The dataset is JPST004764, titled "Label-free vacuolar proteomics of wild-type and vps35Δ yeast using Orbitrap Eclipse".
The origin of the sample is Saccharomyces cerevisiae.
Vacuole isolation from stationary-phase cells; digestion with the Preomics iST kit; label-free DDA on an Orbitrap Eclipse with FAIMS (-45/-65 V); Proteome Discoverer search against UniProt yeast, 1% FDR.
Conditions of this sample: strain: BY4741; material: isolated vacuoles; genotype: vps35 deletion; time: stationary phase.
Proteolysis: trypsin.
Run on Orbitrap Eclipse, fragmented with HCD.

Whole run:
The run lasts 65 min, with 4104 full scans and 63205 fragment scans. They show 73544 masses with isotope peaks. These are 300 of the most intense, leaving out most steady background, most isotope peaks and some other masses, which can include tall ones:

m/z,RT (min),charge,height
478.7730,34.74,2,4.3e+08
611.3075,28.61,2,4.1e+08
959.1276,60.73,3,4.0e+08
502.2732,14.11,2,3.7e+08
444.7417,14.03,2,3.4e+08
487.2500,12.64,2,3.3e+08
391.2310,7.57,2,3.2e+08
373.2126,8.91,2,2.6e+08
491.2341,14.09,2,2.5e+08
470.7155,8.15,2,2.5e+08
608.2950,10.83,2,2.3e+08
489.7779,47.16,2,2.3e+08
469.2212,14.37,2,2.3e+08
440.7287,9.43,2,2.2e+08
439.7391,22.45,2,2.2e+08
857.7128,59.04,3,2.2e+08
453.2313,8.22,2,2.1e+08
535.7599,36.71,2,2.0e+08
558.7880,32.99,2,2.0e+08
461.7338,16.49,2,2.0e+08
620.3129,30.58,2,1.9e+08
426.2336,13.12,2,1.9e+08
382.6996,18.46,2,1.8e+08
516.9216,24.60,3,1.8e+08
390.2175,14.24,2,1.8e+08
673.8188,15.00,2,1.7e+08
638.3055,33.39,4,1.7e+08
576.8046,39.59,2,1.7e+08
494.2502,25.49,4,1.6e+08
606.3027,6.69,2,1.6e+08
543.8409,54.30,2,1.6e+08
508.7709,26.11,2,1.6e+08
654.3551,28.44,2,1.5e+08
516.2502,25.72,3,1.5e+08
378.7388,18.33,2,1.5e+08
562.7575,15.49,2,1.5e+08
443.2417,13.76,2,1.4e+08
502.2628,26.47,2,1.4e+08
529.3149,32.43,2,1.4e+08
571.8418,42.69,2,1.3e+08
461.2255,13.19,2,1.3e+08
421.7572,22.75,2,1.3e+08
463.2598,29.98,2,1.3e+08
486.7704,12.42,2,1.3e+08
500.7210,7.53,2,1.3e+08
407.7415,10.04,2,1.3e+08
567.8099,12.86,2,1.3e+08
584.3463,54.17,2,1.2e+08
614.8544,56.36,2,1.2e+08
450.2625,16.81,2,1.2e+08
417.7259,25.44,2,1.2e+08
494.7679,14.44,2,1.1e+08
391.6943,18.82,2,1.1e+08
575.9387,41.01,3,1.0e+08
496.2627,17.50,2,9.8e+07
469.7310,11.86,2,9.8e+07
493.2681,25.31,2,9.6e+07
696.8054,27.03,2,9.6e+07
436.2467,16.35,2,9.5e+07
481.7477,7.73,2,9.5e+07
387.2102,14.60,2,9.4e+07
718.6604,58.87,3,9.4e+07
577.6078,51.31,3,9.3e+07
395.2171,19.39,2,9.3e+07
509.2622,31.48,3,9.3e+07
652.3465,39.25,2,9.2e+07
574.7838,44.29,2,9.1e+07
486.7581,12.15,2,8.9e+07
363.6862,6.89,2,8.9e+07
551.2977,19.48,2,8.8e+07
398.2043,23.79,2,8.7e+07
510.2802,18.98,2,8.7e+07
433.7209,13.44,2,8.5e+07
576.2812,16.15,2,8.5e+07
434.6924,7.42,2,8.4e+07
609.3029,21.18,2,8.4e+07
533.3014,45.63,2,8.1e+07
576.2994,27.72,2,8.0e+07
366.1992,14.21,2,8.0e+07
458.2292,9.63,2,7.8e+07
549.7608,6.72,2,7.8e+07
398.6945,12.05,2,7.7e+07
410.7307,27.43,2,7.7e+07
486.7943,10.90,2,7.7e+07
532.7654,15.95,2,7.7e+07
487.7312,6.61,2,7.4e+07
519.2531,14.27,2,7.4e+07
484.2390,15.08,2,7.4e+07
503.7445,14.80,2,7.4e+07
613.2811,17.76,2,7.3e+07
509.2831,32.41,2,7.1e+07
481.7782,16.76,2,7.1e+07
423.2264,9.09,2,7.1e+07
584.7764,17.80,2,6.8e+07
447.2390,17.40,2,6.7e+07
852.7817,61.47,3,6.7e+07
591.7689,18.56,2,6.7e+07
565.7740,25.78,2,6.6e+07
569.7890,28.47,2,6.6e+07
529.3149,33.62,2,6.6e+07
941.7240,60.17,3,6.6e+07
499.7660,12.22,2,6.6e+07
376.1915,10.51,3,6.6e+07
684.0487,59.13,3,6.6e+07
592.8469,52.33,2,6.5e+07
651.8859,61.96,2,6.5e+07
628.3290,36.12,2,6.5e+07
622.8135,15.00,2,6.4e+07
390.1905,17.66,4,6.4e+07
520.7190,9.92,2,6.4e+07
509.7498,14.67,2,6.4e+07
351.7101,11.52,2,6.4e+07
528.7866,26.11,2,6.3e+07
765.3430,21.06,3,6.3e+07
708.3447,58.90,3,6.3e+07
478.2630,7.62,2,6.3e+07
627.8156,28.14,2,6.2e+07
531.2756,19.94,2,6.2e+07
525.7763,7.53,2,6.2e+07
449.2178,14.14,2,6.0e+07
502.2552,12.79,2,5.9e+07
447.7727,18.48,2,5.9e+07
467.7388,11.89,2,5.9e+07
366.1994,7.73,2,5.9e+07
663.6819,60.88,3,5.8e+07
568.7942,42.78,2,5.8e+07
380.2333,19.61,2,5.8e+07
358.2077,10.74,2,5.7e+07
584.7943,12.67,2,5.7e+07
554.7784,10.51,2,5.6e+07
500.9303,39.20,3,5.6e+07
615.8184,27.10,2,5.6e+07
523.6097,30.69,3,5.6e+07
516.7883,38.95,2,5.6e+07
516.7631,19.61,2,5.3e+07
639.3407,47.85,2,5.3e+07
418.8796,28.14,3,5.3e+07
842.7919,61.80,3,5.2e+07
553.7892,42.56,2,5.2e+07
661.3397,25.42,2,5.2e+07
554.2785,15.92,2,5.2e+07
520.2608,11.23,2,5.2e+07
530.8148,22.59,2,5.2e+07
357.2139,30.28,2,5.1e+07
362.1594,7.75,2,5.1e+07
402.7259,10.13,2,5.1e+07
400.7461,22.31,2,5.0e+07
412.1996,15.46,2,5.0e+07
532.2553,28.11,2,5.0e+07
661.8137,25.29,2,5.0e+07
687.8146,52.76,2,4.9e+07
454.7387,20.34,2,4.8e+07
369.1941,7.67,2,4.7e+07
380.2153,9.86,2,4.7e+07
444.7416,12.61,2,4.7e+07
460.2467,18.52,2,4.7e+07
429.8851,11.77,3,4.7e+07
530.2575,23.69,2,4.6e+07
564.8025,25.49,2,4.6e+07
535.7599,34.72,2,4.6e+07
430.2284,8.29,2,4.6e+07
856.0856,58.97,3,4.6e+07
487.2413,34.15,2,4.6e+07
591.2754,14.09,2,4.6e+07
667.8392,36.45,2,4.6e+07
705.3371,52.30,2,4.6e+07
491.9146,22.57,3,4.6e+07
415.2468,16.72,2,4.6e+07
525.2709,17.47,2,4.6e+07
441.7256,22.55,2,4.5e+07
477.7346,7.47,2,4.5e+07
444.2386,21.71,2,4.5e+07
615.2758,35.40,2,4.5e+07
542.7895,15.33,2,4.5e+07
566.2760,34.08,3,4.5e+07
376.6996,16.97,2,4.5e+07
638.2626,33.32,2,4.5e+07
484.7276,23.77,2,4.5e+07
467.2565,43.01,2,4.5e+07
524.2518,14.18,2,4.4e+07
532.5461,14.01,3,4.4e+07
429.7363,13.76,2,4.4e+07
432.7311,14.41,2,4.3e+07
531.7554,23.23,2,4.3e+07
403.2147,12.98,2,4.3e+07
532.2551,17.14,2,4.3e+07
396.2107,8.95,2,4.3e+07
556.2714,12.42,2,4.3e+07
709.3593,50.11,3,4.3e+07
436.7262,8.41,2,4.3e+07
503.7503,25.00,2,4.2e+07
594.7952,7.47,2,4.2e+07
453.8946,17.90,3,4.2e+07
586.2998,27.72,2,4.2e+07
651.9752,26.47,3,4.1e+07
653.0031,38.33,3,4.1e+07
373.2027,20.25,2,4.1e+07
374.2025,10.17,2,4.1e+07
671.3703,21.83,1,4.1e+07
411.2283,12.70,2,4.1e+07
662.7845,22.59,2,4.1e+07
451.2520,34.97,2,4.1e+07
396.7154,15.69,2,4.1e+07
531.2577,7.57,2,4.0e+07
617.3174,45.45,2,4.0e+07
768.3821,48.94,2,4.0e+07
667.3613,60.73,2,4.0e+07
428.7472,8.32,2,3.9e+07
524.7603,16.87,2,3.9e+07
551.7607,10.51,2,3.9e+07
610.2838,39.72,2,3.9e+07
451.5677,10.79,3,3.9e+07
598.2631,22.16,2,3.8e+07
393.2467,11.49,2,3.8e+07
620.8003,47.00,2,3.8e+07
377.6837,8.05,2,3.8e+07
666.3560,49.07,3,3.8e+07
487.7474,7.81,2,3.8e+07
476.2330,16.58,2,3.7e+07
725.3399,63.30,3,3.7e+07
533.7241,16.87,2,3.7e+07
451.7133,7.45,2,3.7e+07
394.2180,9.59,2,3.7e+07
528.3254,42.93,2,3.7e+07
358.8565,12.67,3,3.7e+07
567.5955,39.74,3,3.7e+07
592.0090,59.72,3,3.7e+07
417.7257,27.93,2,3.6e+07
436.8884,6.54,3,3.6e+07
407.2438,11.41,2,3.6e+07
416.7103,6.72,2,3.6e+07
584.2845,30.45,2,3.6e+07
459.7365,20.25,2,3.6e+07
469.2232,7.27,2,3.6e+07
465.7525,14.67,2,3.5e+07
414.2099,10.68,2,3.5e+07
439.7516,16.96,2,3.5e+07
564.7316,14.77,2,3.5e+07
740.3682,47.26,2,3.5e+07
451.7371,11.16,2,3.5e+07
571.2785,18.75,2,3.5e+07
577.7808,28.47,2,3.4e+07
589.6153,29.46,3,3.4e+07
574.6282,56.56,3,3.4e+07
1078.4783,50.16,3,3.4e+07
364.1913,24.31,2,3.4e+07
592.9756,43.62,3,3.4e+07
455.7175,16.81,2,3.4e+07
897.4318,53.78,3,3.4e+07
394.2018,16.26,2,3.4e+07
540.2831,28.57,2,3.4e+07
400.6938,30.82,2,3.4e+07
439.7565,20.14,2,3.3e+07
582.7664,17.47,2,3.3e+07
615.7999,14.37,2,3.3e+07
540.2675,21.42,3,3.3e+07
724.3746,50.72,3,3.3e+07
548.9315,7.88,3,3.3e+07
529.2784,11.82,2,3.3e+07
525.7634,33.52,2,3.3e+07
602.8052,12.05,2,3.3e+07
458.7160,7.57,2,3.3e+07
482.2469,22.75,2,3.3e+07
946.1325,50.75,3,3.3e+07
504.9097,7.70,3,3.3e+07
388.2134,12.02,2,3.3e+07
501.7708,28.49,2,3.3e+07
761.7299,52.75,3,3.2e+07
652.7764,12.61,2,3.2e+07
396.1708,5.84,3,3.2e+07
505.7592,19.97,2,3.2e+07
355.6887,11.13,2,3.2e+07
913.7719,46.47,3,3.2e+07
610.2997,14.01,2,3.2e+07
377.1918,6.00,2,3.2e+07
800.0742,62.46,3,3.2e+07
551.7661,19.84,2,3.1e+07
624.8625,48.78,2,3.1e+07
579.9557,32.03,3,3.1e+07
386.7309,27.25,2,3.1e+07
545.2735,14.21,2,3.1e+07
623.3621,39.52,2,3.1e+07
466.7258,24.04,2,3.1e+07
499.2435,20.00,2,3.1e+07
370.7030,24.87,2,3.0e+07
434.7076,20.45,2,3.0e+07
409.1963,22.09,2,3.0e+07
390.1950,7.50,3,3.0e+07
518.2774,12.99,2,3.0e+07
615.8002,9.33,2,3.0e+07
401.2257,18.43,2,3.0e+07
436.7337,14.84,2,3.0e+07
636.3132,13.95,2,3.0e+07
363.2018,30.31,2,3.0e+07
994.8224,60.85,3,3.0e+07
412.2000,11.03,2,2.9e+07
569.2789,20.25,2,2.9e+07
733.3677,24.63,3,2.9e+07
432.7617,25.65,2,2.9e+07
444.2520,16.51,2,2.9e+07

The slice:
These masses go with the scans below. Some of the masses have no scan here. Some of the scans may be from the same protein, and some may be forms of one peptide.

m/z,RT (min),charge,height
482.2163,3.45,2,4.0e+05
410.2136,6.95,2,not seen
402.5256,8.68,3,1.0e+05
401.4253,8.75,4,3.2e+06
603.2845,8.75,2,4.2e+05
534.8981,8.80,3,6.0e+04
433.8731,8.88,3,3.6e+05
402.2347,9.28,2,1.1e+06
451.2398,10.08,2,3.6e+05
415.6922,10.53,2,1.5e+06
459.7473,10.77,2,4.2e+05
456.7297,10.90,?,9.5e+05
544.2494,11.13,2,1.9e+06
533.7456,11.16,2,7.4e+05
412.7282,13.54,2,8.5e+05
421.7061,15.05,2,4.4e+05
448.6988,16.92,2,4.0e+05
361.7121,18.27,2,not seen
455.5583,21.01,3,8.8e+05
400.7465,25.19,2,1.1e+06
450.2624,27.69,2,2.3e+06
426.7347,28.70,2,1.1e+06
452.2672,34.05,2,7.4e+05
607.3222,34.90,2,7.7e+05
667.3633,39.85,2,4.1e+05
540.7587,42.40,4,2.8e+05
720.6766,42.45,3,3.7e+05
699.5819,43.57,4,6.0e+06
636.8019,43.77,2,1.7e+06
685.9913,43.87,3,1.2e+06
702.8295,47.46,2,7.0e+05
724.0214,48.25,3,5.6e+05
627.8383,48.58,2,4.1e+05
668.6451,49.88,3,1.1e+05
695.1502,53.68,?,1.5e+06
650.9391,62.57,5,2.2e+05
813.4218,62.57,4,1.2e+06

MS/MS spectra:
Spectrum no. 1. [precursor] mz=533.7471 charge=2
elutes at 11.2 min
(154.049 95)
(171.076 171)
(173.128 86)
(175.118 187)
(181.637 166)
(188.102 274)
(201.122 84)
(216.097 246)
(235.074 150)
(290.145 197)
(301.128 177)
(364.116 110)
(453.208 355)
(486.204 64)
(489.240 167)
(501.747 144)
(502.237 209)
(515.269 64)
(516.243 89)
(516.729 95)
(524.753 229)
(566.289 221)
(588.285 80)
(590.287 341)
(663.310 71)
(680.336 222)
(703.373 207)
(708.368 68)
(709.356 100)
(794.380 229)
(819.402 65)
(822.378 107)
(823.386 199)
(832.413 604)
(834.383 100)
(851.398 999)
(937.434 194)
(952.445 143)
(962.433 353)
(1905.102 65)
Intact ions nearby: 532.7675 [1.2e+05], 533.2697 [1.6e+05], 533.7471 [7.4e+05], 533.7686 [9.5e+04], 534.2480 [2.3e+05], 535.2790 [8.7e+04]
Peak annotations:
| m/z | ion |
|---|---|
| 175.12 | y1 |
| 188.10 | a2 |
| 216.10 | b2 |
| 290.15 | y2 |
| 453.21 | y3 |
| 566.29 | y4 |
| 663.31 | y5-NH3 |
| 680.34 | y5 |
| 794.38 | y6 |
| 851.40 | y7 |
| 952.45 | y8 |
Suggested sequence: NTGNNLYDR [very high]
Protein: SWI/SNF chromatin-remodeling complex subunit SWI1 (SWI1, P09547)

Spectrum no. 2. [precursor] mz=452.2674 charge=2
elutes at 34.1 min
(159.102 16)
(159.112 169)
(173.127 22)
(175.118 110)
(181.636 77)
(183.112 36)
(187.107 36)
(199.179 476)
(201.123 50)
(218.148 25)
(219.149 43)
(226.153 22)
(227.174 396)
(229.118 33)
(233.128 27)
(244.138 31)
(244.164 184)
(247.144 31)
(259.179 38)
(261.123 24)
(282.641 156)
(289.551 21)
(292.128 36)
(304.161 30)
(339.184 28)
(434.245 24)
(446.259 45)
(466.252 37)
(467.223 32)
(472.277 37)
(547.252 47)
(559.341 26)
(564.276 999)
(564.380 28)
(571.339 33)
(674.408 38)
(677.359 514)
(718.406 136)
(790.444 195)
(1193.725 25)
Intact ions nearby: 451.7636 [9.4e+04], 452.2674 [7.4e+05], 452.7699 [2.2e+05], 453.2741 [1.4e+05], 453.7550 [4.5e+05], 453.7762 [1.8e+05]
Peak annotations:
| m/z | ion |
|---|---|
| 175.12 | y1 |
| 199.18 | a2 |
| 227.17 | b2 |
| 233.13 | internal PY-CO |
| 261.12 | internal PY |
| 282.64 | y4 2+ |
| 304.16 | y2 |
| 339.18 | y5 2+ |
| 467.22 | y3 |
| 547.25 | y4-NH3 |
| 564.28 | y4 |
| 677.36 | y5 |
| 790.44 | y6 |
Suggested sequence: ILLPYER [very high]
Protein: SWI/SNF chromatin-remodeling complex subunit SWI1 (SWI1, P09547)

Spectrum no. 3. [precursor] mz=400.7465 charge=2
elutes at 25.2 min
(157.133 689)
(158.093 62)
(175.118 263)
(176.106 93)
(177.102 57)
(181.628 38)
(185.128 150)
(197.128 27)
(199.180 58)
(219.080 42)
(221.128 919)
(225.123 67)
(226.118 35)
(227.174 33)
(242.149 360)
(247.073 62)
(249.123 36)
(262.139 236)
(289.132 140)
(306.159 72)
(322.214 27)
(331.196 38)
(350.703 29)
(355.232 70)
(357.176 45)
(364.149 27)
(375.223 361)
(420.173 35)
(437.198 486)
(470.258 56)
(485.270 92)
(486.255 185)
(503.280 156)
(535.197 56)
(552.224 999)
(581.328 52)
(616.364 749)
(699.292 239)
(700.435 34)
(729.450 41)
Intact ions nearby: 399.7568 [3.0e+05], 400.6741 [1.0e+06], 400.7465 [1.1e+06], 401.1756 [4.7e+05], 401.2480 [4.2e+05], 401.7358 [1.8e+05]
Peak annotations:
| m/z | ion |
|---|---|
| 157.13 | a2 |
| 185.13 | b2 |
| 262.14 | y2 |
| 355.23 | internal ILQ |
| 357.18 | internal QLD |
| 375.22 | y3 |
| 470.26 | internal LQLD |
| 485.27 | y4-H2O |
| 486.26 | y4-NH3 |
| 503.28 | y4 |
| 616.36 | y5 |
| 729.45 | y6 |
Suggested sequence: AILQLDK [very high]
Protein: DNA topoisomerase 1 (TOP1, P04786)

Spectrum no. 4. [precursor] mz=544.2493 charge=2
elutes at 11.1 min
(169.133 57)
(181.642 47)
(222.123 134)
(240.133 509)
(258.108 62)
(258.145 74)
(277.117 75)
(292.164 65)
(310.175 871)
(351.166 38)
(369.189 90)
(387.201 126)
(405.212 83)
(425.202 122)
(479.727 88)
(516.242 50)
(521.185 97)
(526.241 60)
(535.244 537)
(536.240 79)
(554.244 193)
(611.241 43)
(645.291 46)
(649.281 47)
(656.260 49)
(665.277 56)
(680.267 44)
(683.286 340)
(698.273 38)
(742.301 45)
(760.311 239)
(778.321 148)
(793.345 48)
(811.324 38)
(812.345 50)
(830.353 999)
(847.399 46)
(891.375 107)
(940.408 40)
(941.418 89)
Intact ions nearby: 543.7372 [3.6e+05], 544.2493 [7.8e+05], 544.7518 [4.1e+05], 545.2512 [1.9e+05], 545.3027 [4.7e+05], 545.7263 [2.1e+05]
Peak annotations:
| m/z | ion |
|---|---|
| 240.13 | b2-H2O |
| 258.15 | b2 |
| 277.12 | internal FE |
| 292.16 | y2-H2O |
| 310.18 | y2 |
| 387.20 | b3-H2O |
| 405.21 | b3 |
| 425.20 | y3 |
| 479.73 | y7 2+ |
| 516.24 | b4-H2O |
| 521.19 | internal FEED |
| 535.24 | prec-H2O 2+ |
| 554.24 | y4 |
| 645.29 | b5-H2O |
| 665.28 | y5-H2O |
| 683.29 | y5 |
| 760.31 | b6-H2O |
| 778.32 | b6 |
| 812.35 | y6-H2O |
| 830.35 | y6 |
| 941.42 | y7-NH3 |
Suggested sequence: EKFEEDYK [very high]
Protein: DNA topoisomerase 1 (TOP1, P04786)

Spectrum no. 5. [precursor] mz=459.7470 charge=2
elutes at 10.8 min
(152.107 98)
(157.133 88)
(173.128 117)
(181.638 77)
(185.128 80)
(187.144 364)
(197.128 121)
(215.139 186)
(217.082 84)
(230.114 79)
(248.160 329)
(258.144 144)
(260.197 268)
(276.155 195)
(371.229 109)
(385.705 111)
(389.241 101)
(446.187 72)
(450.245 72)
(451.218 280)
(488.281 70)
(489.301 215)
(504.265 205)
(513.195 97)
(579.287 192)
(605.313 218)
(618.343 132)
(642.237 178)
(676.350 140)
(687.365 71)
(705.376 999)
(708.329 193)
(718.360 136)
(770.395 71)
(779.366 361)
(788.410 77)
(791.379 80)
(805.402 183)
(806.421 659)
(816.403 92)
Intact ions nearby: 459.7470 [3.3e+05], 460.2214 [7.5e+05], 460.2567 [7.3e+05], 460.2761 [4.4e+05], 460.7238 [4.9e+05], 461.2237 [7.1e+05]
Peak annotations:
| m/z | ion |
|---|---|
| 173.13 | a2 |
| 488.28 | y4 |
| 718.36 | y6 |
| 805.40 | y7 |
Suggested sequence: ISTELNNK [high]
Protein: SWI/SNF chromatin-remodeling complex subunit SWI1 (SWI1, P09547)
Probably mixed in: LTSETQLK/2 at m/z 460.26, with b2 215.14, y2 260.20, y4 489.30, y5 618.34, y6 705.38, y7 806.42

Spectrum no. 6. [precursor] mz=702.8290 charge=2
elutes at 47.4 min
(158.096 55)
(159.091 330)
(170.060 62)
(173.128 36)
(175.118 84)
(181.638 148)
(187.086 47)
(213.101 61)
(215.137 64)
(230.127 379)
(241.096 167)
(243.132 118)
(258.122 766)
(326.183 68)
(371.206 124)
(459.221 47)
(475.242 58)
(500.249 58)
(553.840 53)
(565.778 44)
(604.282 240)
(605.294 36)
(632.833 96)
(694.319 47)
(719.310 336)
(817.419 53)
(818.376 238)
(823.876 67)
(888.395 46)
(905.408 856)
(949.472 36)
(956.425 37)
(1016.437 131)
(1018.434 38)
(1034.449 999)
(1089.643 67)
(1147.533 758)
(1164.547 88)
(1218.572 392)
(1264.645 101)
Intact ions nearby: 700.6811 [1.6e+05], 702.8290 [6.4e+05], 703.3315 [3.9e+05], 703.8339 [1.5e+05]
Peak annotations:
| m/z | ion |
|---|---|
| 159.09 | imm W |
| 175.12 | y1 |
| 215.14 | internal IE-CO |
| 230.13 | a2 |
| 243.13 | internal IE |
| 258.12 | b2 |
| 371.21 | b3 |
| 475.24 | y3 |
| 500.25 | b4 |
| 604.28 | y4 |
| 694.32 | prec-NH3 2+ |
| 719.31 | y5 |
| 818.38 | y6 |
| 905.41 | y7 |
| 1016.44 | y8-H2O |
| 1034.45 | y8 |
| 1147.53 | y9 |
| 1218.57 | y10 |
Suggested sequence: WAIESVDENWR [very high]
Protein: DNA topoisomerase 1 (TOP1, P04786)

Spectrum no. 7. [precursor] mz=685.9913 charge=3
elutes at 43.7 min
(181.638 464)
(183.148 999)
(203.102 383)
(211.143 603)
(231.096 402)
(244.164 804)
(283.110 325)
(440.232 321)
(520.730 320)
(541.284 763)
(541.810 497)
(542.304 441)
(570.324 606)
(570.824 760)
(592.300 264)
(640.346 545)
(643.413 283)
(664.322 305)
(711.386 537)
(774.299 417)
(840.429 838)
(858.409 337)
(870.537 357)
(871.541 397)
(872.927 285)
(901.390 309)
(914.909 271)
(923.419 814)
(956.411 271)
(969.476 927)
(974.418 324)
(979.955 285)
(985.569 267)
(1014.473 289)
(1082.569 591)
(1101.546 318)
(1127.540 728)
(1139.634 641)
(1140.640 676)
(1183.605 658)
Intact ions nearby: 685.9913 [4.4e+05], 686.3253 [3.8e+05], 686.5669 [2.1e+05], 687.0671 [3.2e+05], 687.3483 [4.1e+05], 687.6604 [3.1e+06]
Peak annotations:
| m/z | ion |
|---|---|
| 183.15 | a2 |
| 211.14 | b2 |
| 440.23 | y3 |
| 541.28 | y4 |
| 592.30 | y10 2+ |
| 640.35 | y5 |
| 711.39 | y6 |
| 774.30 | b7 |
| 840.43 | y7 |
| 914.91 | y16-NH3 2+ |
| 923.42 | y16 2+ |
| 956.41 | b9-H2O |
| 969.48 | y8 |
| 974.42 | b9 |
| 979.96 | y17 2+ |
| 1082.57 | y9 |
| 1183.61 | y10 |
Suggested sequence: PLMDDSDVTLEEAVTHQR [very high]
Protein: Diacylglycerol pyrophosphate phosphatase 1 (DPP1, Q05521)

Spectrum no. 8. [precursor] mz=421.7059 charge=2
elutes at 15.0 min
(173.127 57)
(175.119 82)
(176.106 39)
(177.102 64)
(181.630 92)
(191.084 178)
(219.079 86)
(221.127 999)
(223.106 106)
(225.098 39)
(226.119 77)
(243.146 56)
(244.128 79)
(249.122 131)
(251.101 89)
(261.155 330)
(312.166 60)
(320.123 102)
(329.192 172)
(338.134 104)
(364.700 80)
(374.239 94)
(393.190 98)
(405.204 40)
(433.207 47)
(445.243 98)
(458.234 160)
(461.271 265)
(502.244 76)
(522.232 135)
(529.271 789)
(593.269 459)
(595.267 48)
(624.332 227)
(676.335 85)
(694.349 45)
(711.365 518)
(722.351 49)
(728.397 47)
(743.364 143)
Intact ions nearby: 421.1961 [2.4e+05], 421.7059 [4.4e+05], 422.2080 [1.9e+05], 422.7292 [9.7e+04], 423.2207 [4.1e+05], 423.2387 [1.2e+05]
Peak annotations:
| m/z | ion |
|---|---|
| 191.08 | a2 |
| 219.08 | b2 |
| 243.15 | y2-H2O |
| 244.13 | y2-NH3 |
| 261.16 | y2 |
| 320.12 | internal SYS-H2O |
| 338.13 | internal SYS |
| 374.24 | y3 |
| 461.27 | y4 |
| 624.33 | y5 |
| 711.37 | y6 |
Suggested sequence: MSYSINK [very high]
Protein: Protein SNA3 (SNA3, P14359)

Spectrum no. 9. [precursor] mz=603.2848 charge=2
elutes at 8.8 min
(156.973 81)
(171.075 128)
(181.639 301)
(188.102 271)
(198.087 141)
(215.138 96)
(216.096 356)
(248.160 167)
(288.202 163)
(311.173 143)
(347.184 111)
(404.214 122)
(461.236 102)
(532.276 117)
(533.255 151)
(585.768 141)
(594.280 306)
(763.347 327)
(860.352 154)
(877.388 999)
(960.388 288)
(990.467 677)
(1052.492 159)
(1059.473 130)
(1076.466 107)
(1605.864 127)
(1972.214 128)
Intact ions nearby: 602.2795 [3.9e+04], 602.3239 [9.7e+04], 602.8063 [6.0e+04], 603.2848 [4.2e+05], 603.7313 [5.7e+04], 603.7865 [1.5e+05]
Peak annotations:
| m/z | ion |
|---|---|
| 188.10 | a2 |
| 198.09 | b2-H2O |
| 215.14 | internal TI |
| 216.10 | b2 |
| 311.17 | b3-H2O |
| 404.21 | y4 |
| 533.26 | y5 |
| 594.28 | prec-H2O 2+ |
| 763.35 | y7 |
| 877.39 | y8 |
| 990.47 | y9 |
Suggested sequence: NTINTEEGAEK [very high]
Protein: Nucleolar complex protein 14 (NOP14, Q99207)

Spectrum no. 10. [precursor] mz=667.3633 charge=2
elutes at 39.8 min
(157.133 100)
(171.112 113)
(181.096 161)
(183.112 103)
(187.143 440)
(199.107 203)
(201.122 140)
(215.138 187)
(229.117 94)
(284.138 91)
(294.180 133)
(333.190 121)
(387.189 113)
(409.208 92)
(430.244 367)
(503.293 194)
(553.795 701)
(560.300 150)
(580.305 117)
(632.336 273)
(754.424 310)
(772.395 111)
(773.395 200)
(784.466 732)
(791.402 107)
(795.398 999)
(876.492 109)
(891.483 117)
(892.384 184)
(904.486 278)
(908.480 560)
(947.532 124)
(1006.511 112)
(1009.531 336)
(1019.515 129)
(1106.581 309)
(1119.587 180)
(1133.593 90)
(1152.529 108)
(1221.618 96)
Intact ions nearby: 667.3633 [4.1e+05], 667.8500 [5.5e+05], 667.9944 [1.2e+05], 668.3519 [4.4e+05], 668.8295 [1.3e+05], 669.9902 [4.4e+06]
Peak annotations:
| m/z | ion |
|---|---|
| 187.14 | a2 |
| 215.14 | b2 |
| 333.19 | y2 |
| 430.24 | y3 |
| 560.30 | y9 2+ |
| 580.31 | b5 |
| 754.42 | y6 |
| 773.40 | b7-H2O |
| 791.40 | b7 |
| 876.49 | a8 |
| 891.48 | y7 |
| 904.49 | b8 |
| 1006.51 | y8 |
| 1119.59 | y9 |
Suggested sequence: TILDHPNIPWK [very high]
Protein: CAAX prenyl protease 1 (STE24, P47154)
Probably mixed in: LDPTIYESIQR/2 at m/z 667.85, with b2 229.12, y4 503.29, y5 632.34, y6 795.40, y7 908.48, y8 1009.53, y9 1106.58

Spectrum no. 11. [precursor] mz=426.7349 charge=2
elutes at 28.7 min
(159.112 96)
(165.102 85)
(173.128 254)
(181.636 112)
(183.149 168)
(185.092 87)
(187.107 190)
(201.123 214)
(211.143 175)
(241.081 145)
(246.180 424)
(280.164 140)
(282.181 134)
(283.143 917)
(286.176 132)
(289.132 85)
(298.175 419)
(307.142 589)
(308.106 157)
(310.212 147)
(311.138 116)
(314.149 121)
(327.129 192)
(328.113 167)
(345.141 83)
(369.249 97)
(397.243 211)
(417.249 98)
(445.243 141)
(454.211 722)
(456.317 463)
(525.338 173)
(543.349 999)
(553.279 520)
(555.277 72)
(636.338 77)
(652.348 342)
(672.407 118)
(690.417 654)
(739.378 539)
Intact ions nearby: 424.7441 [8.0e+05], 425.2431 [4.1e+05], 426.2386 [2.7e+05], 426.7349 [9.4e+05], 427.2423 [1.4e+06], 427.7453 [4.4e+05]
Peak annotations:
| m/z | ion |
|---|---|
| 173.13 | a2 |
| 201.12 | b2 |
| 282.18 | b3-H2O |
| 286.18 | internal SVV |
| 289.13 | y2-H2O |
| 307.14 | y2 |
| 454.21 | y3 |
| 553.28 | y4 |
| 652.35 | y5 |
| 739.38 | y6 |
Suggested sequence: LSVVFC(cam)K [very high]
Protein: DNA topoisomerase 1 (TOP1, P04786)

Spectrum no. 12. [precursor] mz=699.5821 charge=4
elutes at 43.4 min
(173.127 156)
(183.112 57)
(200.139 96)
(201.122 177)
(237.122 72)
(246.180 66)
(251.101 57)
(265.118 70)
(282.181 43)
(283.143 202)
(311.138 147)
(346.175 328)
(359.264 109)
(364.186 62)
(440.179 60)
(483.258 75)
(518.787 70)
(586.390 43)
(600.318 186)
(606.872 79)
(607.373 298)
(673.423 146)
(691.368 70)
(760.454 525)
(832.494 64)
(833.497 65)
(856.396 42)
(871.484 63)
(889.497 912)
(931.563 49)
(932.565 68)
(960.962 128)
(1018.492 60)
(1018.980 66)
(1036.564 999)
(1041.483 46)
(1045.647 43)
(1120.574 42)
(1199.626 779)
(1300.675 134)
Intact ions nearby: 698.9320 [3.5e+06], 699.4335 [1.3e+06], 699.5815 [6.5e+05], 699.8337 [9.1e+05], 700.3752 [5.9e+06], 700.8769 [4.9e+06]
Peak annotations:
| m/z | ion |
|---|---|
| 200.14 | a2 |
| 960.96 | y16 2+ |
| 1018.49 | y17 2+ |
Suggested sequence: NLSTMNVDPLYSSYHYSHPTLAER [low]
Protein: CAAX prenyl protease 1 (STE24, P47154), if the peptide is right
Probably mixed in: VTYFESSNILVK/2 at m/z 700.38, with b2 201.12, y2 246.18, y3 359.26, b3 364.19, y5 586.39, y6 673.42, y7 760.45, y8 889.50, y9 1036.56, b9 1041.48, y10 1199.63, y11 1300.68

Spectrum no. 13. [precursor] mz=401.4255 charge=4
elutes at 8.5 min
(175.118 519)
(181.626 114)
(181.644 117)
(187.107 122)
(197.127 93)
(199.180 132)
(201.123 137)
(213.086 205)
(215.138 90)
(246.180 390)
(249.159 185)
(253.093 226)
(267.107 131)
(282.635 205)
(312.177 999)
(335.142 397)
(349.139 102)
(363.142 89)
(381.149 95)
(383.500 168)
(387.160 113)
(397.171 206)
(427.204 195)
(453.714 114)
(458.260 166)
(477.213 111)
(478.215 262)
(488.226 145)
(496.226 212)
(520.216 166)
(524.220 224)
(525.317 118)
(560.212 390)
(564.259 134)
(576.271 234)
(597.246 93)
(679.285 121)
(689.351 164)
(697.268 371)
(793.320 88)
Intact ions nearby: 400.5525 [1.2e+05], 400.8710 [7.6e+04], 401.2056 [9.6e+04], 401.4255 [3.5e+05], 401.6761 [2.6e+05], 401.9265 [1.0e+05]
Peak annotations:
| m/z | ion |
|---|---|
| 175.12 | y1 |
| 253.09 | internal DH |
| 282.64 | y4 2+ |
| 312.18 | y2 |
| 349.14 | b5 2+ |
| 387.16 | internal DRD |
| 397.17 | y6 2+ |
| 427.20 | y3 |
| 453.71 | y7 2+ |
| 477.21 | y11 3+ |
| 520.22 | b8 2+ |
| 524.22 | internal DRDH |
| 560.21 | b4 |
| 564.26 | y4 |
| 679.29 | y5 |
| 697.27 | b5 |
Suggested sequence: (ac)-MDRDHINDHDHR [very high]
Protein: Protein SNA3 (SNA3, P14359)

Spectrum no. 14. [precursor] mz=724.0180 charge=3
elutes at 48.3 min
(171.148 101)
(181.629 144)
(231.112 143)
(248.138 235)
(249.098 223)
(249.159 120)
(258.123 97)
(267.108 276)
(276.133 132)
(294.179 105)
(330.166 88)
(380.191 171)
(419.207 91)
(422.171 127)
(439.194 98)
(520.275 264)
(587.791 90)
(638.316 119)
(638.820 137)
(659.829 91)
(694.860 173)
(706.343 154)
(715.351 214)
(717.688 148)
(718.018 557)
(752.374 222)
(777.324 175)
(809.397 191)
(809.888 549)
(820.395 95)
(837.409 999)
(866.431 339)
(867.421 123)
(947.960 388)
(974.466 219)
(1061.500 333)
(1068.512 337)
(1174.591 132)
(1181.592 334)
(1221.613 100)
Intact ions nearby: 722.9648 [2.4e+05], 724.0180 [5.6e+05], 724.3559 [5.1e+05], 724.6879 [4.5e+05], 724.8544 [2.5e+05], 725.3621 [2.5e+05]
Peak annotations:
| m/z | ion |
|---|---|
| 248.14 | a2 |
| 258.12 | b2-H2O |
| 276.13 | b2 |
| 330.17 | internal DLT |
| 419.21 | y7 2+ |
| 422.17 | b3-NH3 |
| 439.19 | b3 |
| 587.79 | y10 2+ |
| 638.32 | y11 2+ |
| 638.82 | y11 2+ M+1 |
| 694.86 | y12 2+ |
| 718.02 | prec-H2O 3+ |
| 752.37 | y13 2+ |
| 809.89 | y14 2+ |
| 837.41 | y7 |
| 866.43 | y15 2+ |
| 947.96 | y16 2+ |
| 974.47 | y8 |
| 1061.50 | y9 |
| 1174.59 | y10 |
Suggested sequence: QFYIN(deam)DLTISHPYATTER [very high]
Protein: Diacylglycerol pyrophosphate phosphatase 1 (DPP1, Q05521)

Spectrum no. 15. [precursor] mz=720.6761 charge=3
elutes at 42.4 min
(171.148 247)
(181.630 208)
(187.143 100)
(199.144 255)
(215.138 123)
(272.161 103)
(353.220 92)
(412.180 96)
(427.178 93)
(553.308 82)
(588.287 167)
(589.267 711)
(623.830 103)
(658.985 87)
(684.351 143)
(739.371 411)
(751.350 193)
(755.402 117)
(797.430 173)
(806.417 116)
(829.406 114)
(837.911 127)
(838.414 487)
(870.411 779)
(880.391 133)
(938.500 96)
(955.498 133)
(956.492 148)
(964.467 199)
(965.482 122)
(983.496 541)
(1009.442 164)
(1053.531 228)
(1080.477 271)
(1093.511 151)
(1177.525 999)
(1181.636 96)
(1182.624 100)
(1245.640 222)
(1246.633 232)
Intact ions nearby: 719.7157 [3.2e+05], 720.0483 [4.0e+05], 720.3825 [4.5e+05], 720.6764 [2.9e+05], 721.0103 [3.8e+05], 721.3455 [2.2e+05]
Peak annotations:
| m/z | ion |
|---|---|
| 272.16 | a3 |
| 427.18 | internal PAEE |
| 553.31 | b5 |
| 588.29 | y4 |
| 589.27 | y9 2+ |
| 739.37 | b7 |
| 751.35 | y5 |
| 870.41 | b8 |
| 880.39 | y6 |
| 955.50 | a9 |
| 965.48 | b9-H2O |
| 983.50 | b9 |
| 1009.44 | y7 |
| 1080.48 | y8 |
| 1177.53 | y9 |
Suggested sequence: ADLRPADMIPAEEYHFER [very high]
Protein: Down-regulator of invasive growth 1 (DIG1, Q03063)

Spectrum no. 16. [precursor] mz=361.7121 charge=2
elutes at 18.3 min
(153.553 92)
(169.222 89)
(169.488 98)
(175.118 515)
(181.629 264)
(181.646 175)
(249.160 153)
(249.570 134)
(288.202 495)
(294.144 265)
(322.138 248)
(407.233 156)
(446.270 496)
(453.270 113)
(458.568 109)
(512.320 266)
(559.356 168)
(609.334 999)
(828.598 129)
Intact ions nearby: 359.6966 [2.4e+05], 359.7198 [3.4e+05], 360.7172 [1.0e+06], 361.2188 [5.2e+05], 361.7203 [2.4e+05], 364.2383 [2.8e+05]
Peak annotations: none made
Suggested sequence: no confident match

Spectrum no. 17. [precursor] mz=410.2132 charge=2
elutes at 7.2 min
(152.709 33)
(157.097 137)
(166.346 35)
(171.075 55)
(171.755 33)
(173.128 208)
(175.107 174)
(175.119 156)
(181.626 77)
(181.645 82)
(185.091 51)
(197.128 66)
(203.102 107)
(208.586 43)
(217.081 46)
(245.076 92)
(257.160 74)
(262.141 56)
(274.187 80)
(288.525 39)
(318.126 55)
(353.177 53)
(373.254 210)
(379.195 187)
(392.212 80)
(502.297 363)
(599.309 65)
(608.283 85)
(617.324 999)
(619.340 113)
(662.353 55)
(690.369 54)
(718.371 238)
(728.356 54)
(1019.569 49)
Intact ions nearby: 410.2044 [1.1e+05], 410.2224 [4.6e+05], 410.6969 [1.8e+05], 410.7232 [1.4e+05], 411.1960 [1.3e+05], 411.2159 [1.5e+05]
Peak annotations:
| m/z | ion |
|---|---|
| 175.11 | a2 |
| 175.12 | y1 |
| 185.09 | b2-H2O |
| 203.10 | b2 |
| 217.08 | internal TD |
| 245.08 | internal DE |
| 257.16 | y2-NH3 |
| 274.19 | y2 |
| 318.13 | b3 |
| 373.25 | y3 |
| 502.30 | y4 |
| 599.31 | y5-H2O |
| 617.32 | y5 |
| 718.37 | y6 |
Suggested sequence: TTDEVVR [very high]
Protein: RNA polymerase-associated protein RTF1 (RTF1, P53064)

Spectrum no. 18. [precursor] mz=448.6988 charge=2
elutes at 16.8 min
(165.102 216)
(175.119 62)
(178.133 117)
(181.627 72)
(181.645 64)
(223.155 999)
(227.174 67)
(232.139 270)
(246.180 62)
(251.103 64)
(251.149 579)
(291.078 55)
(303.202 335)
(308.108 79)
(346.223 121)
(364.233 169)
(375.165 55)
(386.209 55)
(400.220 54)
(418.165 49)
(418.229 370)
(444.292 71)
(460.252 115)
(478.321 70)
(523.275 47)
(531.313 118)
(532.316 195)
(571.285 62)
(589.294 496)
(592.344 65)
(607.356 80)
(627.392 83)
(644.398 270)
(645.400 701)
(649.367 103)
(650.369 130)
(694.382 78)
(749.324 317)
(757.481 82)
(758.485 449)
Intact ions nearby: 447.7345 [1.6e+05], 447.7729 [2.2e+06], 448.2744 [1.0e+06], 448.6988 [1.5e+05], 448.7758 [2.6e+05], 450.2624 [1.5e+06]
Peak annotations:
| m/z | ion |
|---|---|
| 175.12 | y1 |
| 232.14 | y2 |
| 308.11 | b2 |
| 375.17 | y6 2+ |
| 460.25 | y4 |
| 571.29 | y5-H2O |
| 589.29 | y5 |
| 749.32 | y6 |
Suggested sequence: FC(cam)ELDGR [very high]
Protein: DNA topoisomerase 1 (TOP1, P04786)
Probably mixed in: HIIIDGVK/2 at m/z 447.77, with y2 246.18, b2 251.15, y3 303.20, b3 364.23, y4 418.23, y5 531.31, b5 592.34, y6 644.40, b6 649.37, y7 757.48

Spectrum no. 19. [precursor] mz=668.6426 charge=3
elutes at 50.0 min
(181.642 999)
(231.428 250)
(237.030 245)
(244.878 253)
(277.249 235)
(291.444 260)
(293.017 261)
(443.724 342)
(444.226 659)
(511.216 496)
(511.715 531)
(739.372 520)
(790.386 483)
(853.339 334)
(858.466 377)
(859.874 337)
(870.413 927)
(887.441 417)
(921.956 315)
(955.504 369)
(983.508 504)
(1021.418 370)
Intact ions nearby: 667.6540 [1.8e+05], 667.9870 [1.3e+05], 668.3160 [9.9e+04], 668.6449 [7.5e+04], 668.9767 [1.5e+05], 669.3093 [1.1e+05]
Relative to scan 15, the neutral mass is about 156.10 Da lighter. Shared peaks include scan 15's b7, b8 and b9. Shifted by that mass, divided by the ion's charge: that scan's y7 to 853.34 (y6 here), y9 to 1021.42 (y8 here), y9 2+ to 511.22 (y8 2+ here).
Peak annotations:
| m/z | ion |
|---|---|
| 511.22 | y8 2+ |
| 511.72 | y8 2+ M+1 |
| 739.37 | b7 |
| 853.34 | y6 |
| 870.41 | b8 |
| 955.50 | a9 |
| 983.51 | b9 |
| 1021.42 | y8 |
Suggested sequence: ADLRPADMIPAEEYHFE [high]
Protein: Down-regulator of invasive growth 1 (DIG1, Q03063)

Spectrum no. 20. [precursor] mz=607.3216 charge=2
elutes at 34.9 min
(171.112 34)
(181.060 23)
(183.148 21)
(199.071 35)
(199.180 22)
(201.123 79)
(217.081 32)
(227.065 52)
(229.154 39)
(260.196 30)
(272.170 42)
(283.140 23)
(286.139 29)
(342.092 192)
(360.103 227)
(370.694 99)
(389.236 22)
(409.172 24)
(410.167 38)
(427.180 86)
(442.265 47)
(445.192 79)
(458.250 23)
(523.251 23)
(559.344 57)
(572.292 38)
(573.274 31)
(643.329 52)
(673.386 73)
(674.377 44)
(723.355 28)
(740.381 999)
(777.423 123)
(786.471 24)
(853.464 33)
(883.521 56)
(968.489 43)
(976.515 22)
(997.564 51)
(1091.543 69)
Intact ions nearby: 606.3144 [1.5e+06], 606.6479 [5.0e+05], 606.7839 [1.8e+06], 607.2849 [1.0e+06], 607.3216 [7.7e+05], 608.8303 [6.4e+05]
Peak annotations:
| m/z | ion |
|---|---|
| 199.07 | b2-H2O |
| 217.08 | b2 |
| 260.20 | y2 |
| 389.24 | y3 |
| 410.17 | b5-H2O |
| 442.27 | y8 2+ |
| 523.25 | b6-H2O |
| 559.34 | y5 |
| 673.39 | y6 |
| 786.47 | y7 |
| 883.52 | y8 |
| 997.56 | y10 |
Suggested sequence: ESGGPLNGIEIK [very high]
Protein: DNA topoisomerase 1 (TOP1, P04786)
Probably mixed in: EDDIPANWPR/2 at m/z 606.78, with y2 272.17, b3 360.10, y3 458.25, y4 572.29, y5 643.33, y6 740.38, y7 853.46, y8 968.49

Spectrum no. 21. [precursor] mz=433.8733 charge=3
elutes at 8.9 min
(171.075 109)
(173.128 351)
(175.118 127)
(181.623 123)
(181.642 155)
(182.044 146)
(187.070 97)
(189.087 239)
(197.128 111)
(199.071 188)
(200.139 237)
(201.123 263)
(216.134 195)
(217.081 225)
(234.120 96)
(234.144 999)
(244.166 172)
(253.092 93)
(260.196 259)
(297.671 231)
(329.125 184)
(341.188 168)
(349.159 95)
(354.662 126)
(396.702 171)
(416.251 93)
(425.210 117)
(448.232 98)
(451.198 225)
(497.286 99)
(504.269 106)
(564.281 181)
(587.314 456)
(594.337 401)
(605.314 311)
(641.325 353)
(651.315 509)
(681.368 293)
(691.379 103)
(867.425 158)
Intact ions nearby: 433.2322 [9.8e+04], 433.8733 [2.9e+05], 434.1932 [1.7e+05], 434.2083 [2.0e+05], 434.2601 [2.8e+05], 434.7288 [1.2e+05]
Peak annotations:
| m/z | ion |
|---|---|
| 297.67 | y5 2+ |
| 341.19 | y6 2+ |
| 396.70 | y7-H2O 2+ |
| 425.21 | y8-H2O 2+ |
| 497.29 | y4 |
| 594.34 | y5 |
| 681.37 | y6 |
| 867.43 | y8 |
Suggested sequence: NGNFGESPNHVK [moderate]
Protein: Translation machinery-associated protein 10 (TMA10, Q06177), if the peptide is right

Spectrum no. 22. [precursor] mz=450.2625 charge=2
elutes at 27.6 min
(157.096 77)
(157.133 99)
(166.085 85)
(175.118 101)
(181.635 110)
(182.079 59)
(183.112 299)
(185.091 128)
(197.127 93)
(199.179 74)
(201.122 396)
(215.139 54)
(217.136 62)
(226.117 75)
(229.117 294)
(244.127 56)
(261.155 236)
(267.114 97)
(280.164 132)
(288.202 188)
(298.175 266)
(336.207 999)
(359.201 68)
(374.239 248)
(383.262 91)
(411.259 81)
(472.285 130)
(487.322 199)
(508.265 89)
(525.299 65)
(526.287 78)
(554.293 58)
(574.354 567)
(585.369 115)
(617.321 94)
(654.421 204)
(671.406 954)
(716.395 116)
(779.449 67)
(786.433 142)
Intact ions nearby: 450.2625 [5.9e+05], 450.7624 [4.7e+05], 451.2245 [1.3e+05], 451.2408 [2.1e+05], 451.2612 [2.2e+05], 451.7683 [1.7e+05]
Peak annotations:
| m/z | ion |
|---|---|
| 157.10 | internal PS-CO |
| 185.09 | internal PS |
| 201.12 | a2 |
| 229.12 | b2 |
| 244.13 | y2-NH3 |
| 261.16 | y2 |
| 298.18 | a3 |
| 336.21 | y6 2+ |
| 374.24 | y3 |
| 411.26 | internal PSIL |
| 487.32 | y4 |
| 525.30 | internal PSILN |
| 526.29 | b5 |
| 574.35 | y5 |
| 671.41 | y6 |
| 786.43 | y7 |
Suggested sequence: LDPSILNK [very high]
Protein: DNA topoisomerase 1 (TOP1, P04786)

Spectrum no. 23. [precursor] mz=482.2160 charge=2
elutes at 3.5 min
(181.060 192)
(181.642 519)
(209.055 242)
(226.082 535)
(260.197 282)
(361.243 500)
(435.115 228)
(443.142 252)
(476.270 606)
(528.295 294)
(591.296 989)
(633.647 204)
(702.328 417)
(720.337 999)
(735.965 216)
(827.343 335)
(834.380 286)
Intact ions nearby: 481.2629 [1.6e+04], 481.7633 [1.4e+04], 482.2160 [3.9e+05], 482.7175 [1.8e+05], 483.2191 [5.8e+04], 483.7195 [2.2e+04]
Peak annotations:
| m/z | ion |
|---|---|
| 226.08 | b2-H2O |
| 260.20 | y2 |
| 361.24 | y3 |
| 476.27 | y4 |
| 591.30 | y5 |
| 702.33 | y6-H2O |
| 720.34 | y6 |
| 834.38 | y7 |
Suggested sequence: ENEDDTIK [very high]
Protein: DNA topoisomerase 1 (TOP1, P04786)

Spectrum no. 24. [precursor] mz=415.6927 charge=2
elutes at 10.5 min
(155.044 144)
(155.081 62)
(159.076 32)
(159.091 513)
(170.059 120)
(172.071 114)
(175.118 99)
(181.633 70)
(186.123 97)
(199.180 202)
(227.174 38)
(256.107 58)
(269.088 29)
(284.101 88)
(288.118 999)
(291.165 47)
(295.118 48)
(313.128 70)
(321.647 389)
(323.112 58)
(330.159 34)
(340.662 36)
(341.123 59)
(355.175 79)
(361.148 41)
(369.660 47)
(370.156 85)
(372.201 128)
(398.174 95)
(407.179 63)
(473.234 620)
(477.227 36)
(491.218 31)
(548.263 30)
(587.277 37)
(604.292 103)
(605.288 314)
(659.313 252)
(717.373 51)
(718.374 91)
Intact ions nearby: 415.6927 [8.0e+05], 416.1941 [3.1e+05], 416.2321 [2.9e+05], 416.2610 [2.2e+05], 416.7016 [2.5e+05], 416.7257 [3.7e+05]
Peak annotations:
| m/z | ion |
|---|---|
| 155.04 | b2-NH3 |
| 155.08 | internal PG |
| 159.09 | imm W |
| 172.07 | b2 |
| 186.12 | internal GK |
| 288.12 | y3 |
| 321.65 | y6-NH3 2+ |
| 330.16 | y6 2+ |
| 340.66 | b7-NH3 2+ |
| 341.12 | b3-NH3 |
| 372.20 | internal WGK |
| 407.18 | prec-NH3 2+ |
| 473.23 | y5 |
| 659.31 | y6 |
Suggested sequence: GNWGKPGD [low]
Protein: Translation machinery-associated protein 10 (TMA10, Q06177) (or a close relative), if the peptide is right

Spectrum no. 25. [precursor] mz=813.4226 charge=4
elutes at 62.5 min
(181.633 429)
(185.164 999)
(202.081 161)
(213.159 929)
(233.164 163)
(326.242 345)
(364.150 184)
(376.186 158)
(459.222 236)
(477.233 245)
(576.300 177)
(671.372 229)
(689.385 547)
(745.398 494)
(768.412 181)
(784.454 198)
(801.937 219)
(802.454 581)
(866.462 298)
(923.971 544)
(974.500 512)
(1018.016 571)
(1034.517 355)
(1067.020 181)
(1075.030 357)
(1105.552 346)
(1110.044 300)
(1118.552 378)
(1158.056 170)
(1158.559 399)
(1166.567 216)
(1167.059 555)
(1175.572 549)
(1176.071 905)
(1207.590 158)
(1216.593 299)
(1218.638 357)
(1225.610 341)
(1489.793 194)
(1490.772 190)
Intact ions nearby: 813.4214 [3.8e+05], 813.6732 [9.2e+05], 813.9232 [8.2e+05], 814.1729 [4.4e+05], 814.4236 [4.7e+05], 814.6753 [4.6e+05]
Peak annotations:
| m/z | ion |
|---|---|
| 185.16 | a2 |
| 202.08 | internal NS |
| 213.16 | b2 |
| 326.24 | b3 |
| 364.15 | internal FDT |
| 376.19 | internal LFD |
| 477.23 | internal LFDT |
| 671.37 | b6-H2O |
| 689.39 | b6 |
| 745.40 | y13 2+ |
| 768.41 | y6 |
| 784.45 | b7-H2O |
| 801.94 | y14 2+ |
| 866.46 | y15 2+ |
| 923.97 | y16 2+ |
| 974.50 | y17 2+ |
| 1018.02 | y18 2+ |
| 1034.52 | y8 |
| 1075.03 | y19 2+ |
| 1105.55 | y9 |
| 1110.04 | y20-NH3 2+ |
| 1118.55 | y20 2+ |
| 1166.57 | y21-H2O 2+ |
| 1167.06 | y21-NH3 2+ |
| 1175.57 | y21 2+ |
| 1176.07 | y21 2+ M+1 |
| 1216.59 | y22-NH3 2+ |
| 1218.64 | y10 |
| 1489.79 | y13 |
Suggested sequence: IVLFDTLVNSNSTDEITAVLAHEIGHWQK [very high]
Protein: CAAX prenyl protease 1 (STE24, P47154)

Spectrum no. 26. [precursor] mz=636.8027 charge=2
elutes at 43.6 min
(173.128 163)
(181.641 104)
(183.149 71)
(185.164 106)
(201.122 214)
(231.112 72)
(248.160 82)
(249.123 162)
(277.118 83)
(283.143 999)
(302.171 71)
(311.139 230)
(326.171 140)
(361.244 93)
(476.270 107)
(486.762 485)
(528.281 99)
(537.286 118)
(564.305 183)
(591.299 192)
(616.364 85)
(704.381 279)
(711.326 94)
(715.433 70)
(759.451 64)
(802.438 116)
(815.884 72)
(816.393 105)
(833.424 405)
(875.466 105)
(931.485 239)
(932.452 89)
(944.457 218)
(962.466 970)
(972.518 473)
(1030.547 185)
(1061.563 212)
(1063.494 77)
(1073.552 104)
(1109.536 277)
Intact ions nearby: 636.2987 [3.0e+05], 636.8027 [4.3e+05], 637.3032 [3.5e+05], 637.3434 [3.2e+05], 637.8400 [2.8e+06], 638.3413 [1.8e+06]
Peak annotations:
| m/z | ion |
|---|---|
| 248.16 | y2 |
| 249.12 | internal FE-CO |
| 277.12 | internal FE |
| 283.14 | a2 |
| 311.14 | b2 |
| 361.24 | y3 |
| 476.27 | y4 |
| 591.30 | y5 |
| 704.38 | y6 |
| 816.39 | y7-NH3 |
| 833.42 | y7 |
| 944.46 | y8-H2O |
| 962.47 | y8 |
| 1109.54 | y9 |
Suggested sequence: YFEEIDDLTK [very high]
Protein: DNA topoisomerase 1 (TOP1, P04786)
Probably mixed in: SLTPC(cam)VLELGGK/2 at m/z 637.34, with b2 201.12, b3 302.17, y6 616.36, y7 715.43, y8 875.47, y9 972.52

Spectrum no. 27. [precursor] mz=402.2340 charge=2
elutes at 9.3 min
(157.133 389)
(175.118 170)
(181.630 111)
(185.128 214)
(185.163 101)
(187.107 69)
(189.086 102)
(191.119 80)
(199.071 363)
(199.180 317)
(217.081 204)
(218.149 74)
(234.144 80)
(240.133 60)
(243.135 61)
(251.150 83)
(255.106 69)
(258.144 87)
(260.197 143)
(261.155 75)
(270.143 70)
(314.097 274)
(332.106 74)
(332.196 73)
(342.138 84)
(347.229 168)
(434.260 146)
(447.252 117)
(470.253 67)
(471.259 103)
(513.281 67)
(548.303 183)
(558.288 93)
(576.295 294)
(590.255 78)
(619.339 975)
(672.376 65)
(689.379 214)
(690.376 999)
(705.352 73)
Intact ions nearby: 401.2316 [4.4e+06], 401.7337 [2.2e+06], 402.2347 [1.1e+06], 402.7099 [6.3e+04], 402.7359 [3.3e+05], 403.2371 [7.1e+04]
Peak annotations:
| m/z | ion |
|---|---|
| 157.13 | a2 |
| 185.13 | b2 |
| 260.20 | y2 |
| 347.23 | y3 |
| 434.26 | y4 |
| 548.30 | y5 |
| 619.34 | y6 |
| 690.38 | y7 |
Suggested sequence: LAANSSLK [very high]
Protein: DNA topoisomerase 1 (TOP1, P04786)

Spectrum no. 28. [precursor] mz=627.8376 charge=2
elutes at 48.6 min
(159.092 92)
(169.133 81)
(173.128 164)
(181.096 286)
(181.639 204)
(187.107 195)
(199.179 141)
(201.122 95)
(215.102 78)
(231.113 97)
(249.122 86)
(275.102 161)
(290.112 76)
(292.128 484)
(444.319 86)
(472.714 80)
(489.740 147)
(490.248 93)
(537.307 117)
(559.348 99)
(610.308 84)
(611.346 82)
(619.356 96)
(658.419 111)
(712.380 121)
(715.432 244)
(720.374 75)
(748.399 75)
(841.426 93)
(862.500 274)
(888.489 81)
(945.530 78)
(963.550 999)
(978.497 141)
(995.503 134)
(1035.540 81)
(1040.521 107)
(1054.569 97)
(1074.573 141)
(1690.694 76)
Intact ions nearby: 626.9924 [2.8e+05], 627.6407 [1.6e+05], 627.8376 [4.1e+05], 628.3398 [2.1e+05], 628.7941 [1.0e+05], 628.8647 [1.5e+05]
Peak annotations:
| m/z | ion |
|---|---|
| 187.11 | internal VD-CO |
| 201.12 | y2-NH3 |
| 215.10 | internal VD |
| 231.11 | internal TF-H2O |
| 249.12 | internal TF |
| 275.10 | b2-NH3 |
| 292.13 | b2 |
| 444.32 | y4 |
| 537.31 | y10-H2O 2+ |
| 559.35 | y5 |
| 658.42 | y6 |
| 715.43 | y7 |
| 862.50 | y8 |
| 945.53 | y9-H2O |
| 963.55 | y9 |
| 1074.57 | y10-NH3 |
Suggested sequence: YQTFGVDILAK [very high]
Protein: SWI/SNF chromatin-remodeling complex subunit SWI1 (SWI1, P09547)

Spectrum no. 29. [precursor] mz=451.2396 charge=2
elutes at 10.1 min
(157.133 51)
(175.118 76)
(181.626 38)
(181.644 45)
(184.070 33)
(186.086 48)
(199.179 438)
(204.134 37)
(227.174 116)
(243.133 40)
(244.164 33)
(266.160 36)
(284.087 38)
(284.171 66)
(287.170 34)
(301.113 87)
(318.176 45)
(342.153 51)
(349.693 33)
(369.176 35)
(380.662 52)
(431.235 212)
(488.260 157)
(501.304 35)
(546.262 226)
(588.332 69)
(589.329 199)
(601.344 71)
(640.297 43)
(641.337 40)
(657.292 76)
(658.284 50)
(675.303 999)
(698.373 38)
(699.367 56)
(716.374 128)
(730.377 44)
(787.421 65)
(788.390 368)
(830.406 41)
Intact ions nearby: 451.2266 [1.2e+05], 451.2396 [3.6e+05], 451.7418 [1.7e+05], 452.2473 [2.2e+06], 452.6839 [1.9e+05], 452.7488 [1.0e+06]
Peak annotations:
| m/z | ion |
|---|---|
| 175.12 | y1 |
| 199.18 | a2 |
| 227.17 | b2 |
| 243.13 | internal LE |
| 431.24 | y3 |
| 546.26 | y4 |
| 657.29 | y5-H2O |
| 658.28 | y5-NH3 |
| 675.30 | y5 |
| 788.39 | y6 |
Suggested sequence: LLEDQQR [very high]
Protein: SWI/SNF chromatin-remodeling complex subunit SWI1 (SWI1, P09547)
Probably mixed in: ANDIGFHK/2 at m/z 451.23, with b2 186.09, y2 284.17, b3 301.11, y4 488.26, y5 601.34, y6 716.37

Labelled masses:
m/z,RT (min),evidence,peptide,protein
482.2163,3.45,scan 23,ENEDDTIK,TOP1
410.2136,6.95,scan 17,TTDEVVR,RTF1
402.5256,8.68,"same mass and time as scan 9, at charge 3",NTINTEEGAEK,NOP14
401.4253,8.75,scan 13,(ac)-MDRDHINDHDHR,SNA3
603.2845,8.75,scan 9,NTINTEEGAEK,NOP14
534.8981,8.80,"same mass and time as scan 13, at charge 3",(ac)-MDRDHINDHDHR,SNA3
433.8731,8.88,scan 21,NGNFGESPNHVK (uncertain),"TMA10, if the peptide is right"
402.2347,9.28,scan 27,LAANSSLK,TOP1
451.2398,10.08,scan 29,LLEDQQR,SWI1
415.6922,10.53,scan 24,GNWGKPGD (only a guess),"TMA10 (or a close relative), if the peptide is right"
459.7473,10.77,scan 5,ISTELNNK,SWI1
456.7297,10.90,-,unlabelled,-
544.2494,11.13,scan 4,EKFEEDYK,TOP1
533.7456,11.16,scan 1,NTGNNLYDR,SWI1
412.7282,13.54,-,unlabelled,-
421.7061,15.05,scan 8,MSYSINK,SNA3
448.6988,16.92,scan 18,FC(cam)ELDGR,TOP1
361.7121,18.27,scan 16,unlabelled,-
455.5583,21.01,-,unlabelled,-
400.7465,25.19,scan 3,AILQLDK,TOP1
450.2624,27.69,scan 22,LDPSILNK,TOP1
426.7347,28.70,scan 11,LSVVFC(cam)K,TOP1
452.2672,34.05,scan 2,ILLPYER,SWI1
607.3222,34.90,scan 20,ESGGPLNGIEIK,TOP1
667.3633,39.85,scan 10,TILDHPNIPWK,STE24
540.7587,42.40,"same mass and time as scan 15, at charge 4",ADLRPADMIPAEEYHFER,DIG1
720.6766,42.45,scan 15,ADLRPADMIPAEEYHFER,DIG1
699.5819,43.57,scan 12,NLSTMNVDPLYSSYHYSHPTLAER (uncertain),"STE24, if the peptide is right"
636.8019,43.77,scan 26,YFEEIDDLTK,TOP1
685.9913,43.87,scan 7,PLMDDSDVTLEEAVTHQR,DPP1
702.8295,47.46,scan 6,WAIESVDENWR,TOP1
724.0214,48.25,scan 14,QFYIN(deam)DLTISHPYATTER,DPP1
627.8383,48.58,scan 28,YQTFGVDILAK,SWI1
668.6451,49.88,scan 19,ADLRPADMIPAEEYHFE,DIG1
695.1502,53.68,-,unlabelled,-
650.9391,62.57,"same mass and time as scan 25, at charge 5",IVLFDTLVNSNSTDEITAVLAHEIGHWQK,STE24
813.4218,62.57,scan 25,IVLFDTLVNSNSTDEITAVLAHEIGHWQK,STE24

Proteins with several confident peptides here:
- Scans 1, 2, 5, 28 and 29: 5 peptides of SWI/SNF chromatin-remodeling complex subunit SWI1 (SWI1, P09547). These scans cover residues 400-407, 484-490, 625-631, 1035-1045 and 1065-1073 of its 1314 residues.
- Scans 3, 4, 6, 11, 18, 20, 22, 23, 26 and 27: 10 peptides of DNA topoisomerase 1 (TOP1, P04786). These scans cover residues 137-144, 216-227, 264-278, 361-368, 495-502, 590-596, 605-614, 732-738 and 758-768 of its 769 residues.
- Scans 7 and 14: 2 peptides of Diacylglycerol pyrophosphate phosphatase 1 (DPP1, Q05521). These scans cover residues 44-61 and 258-275 of its 289 residues.
- Scans 8 and 13: 2 peptides of Protein SNA3 (SNA3, P14359). These scans cover residues 1-19 of its 133 residues.
- Scans 10 and 25: 2 peptides of CAAX prenyl protease 1 (STE24, P47154). These scans cover residues 6-16 and 276-304 of its 453 residues. Scan 12 may belong here too.
- Scans 15 and 19: 2 peptides of Down-regulator of invasive growth 1 (DIG1, Q03063). These scans cover residues 308-325 of its 452 residues.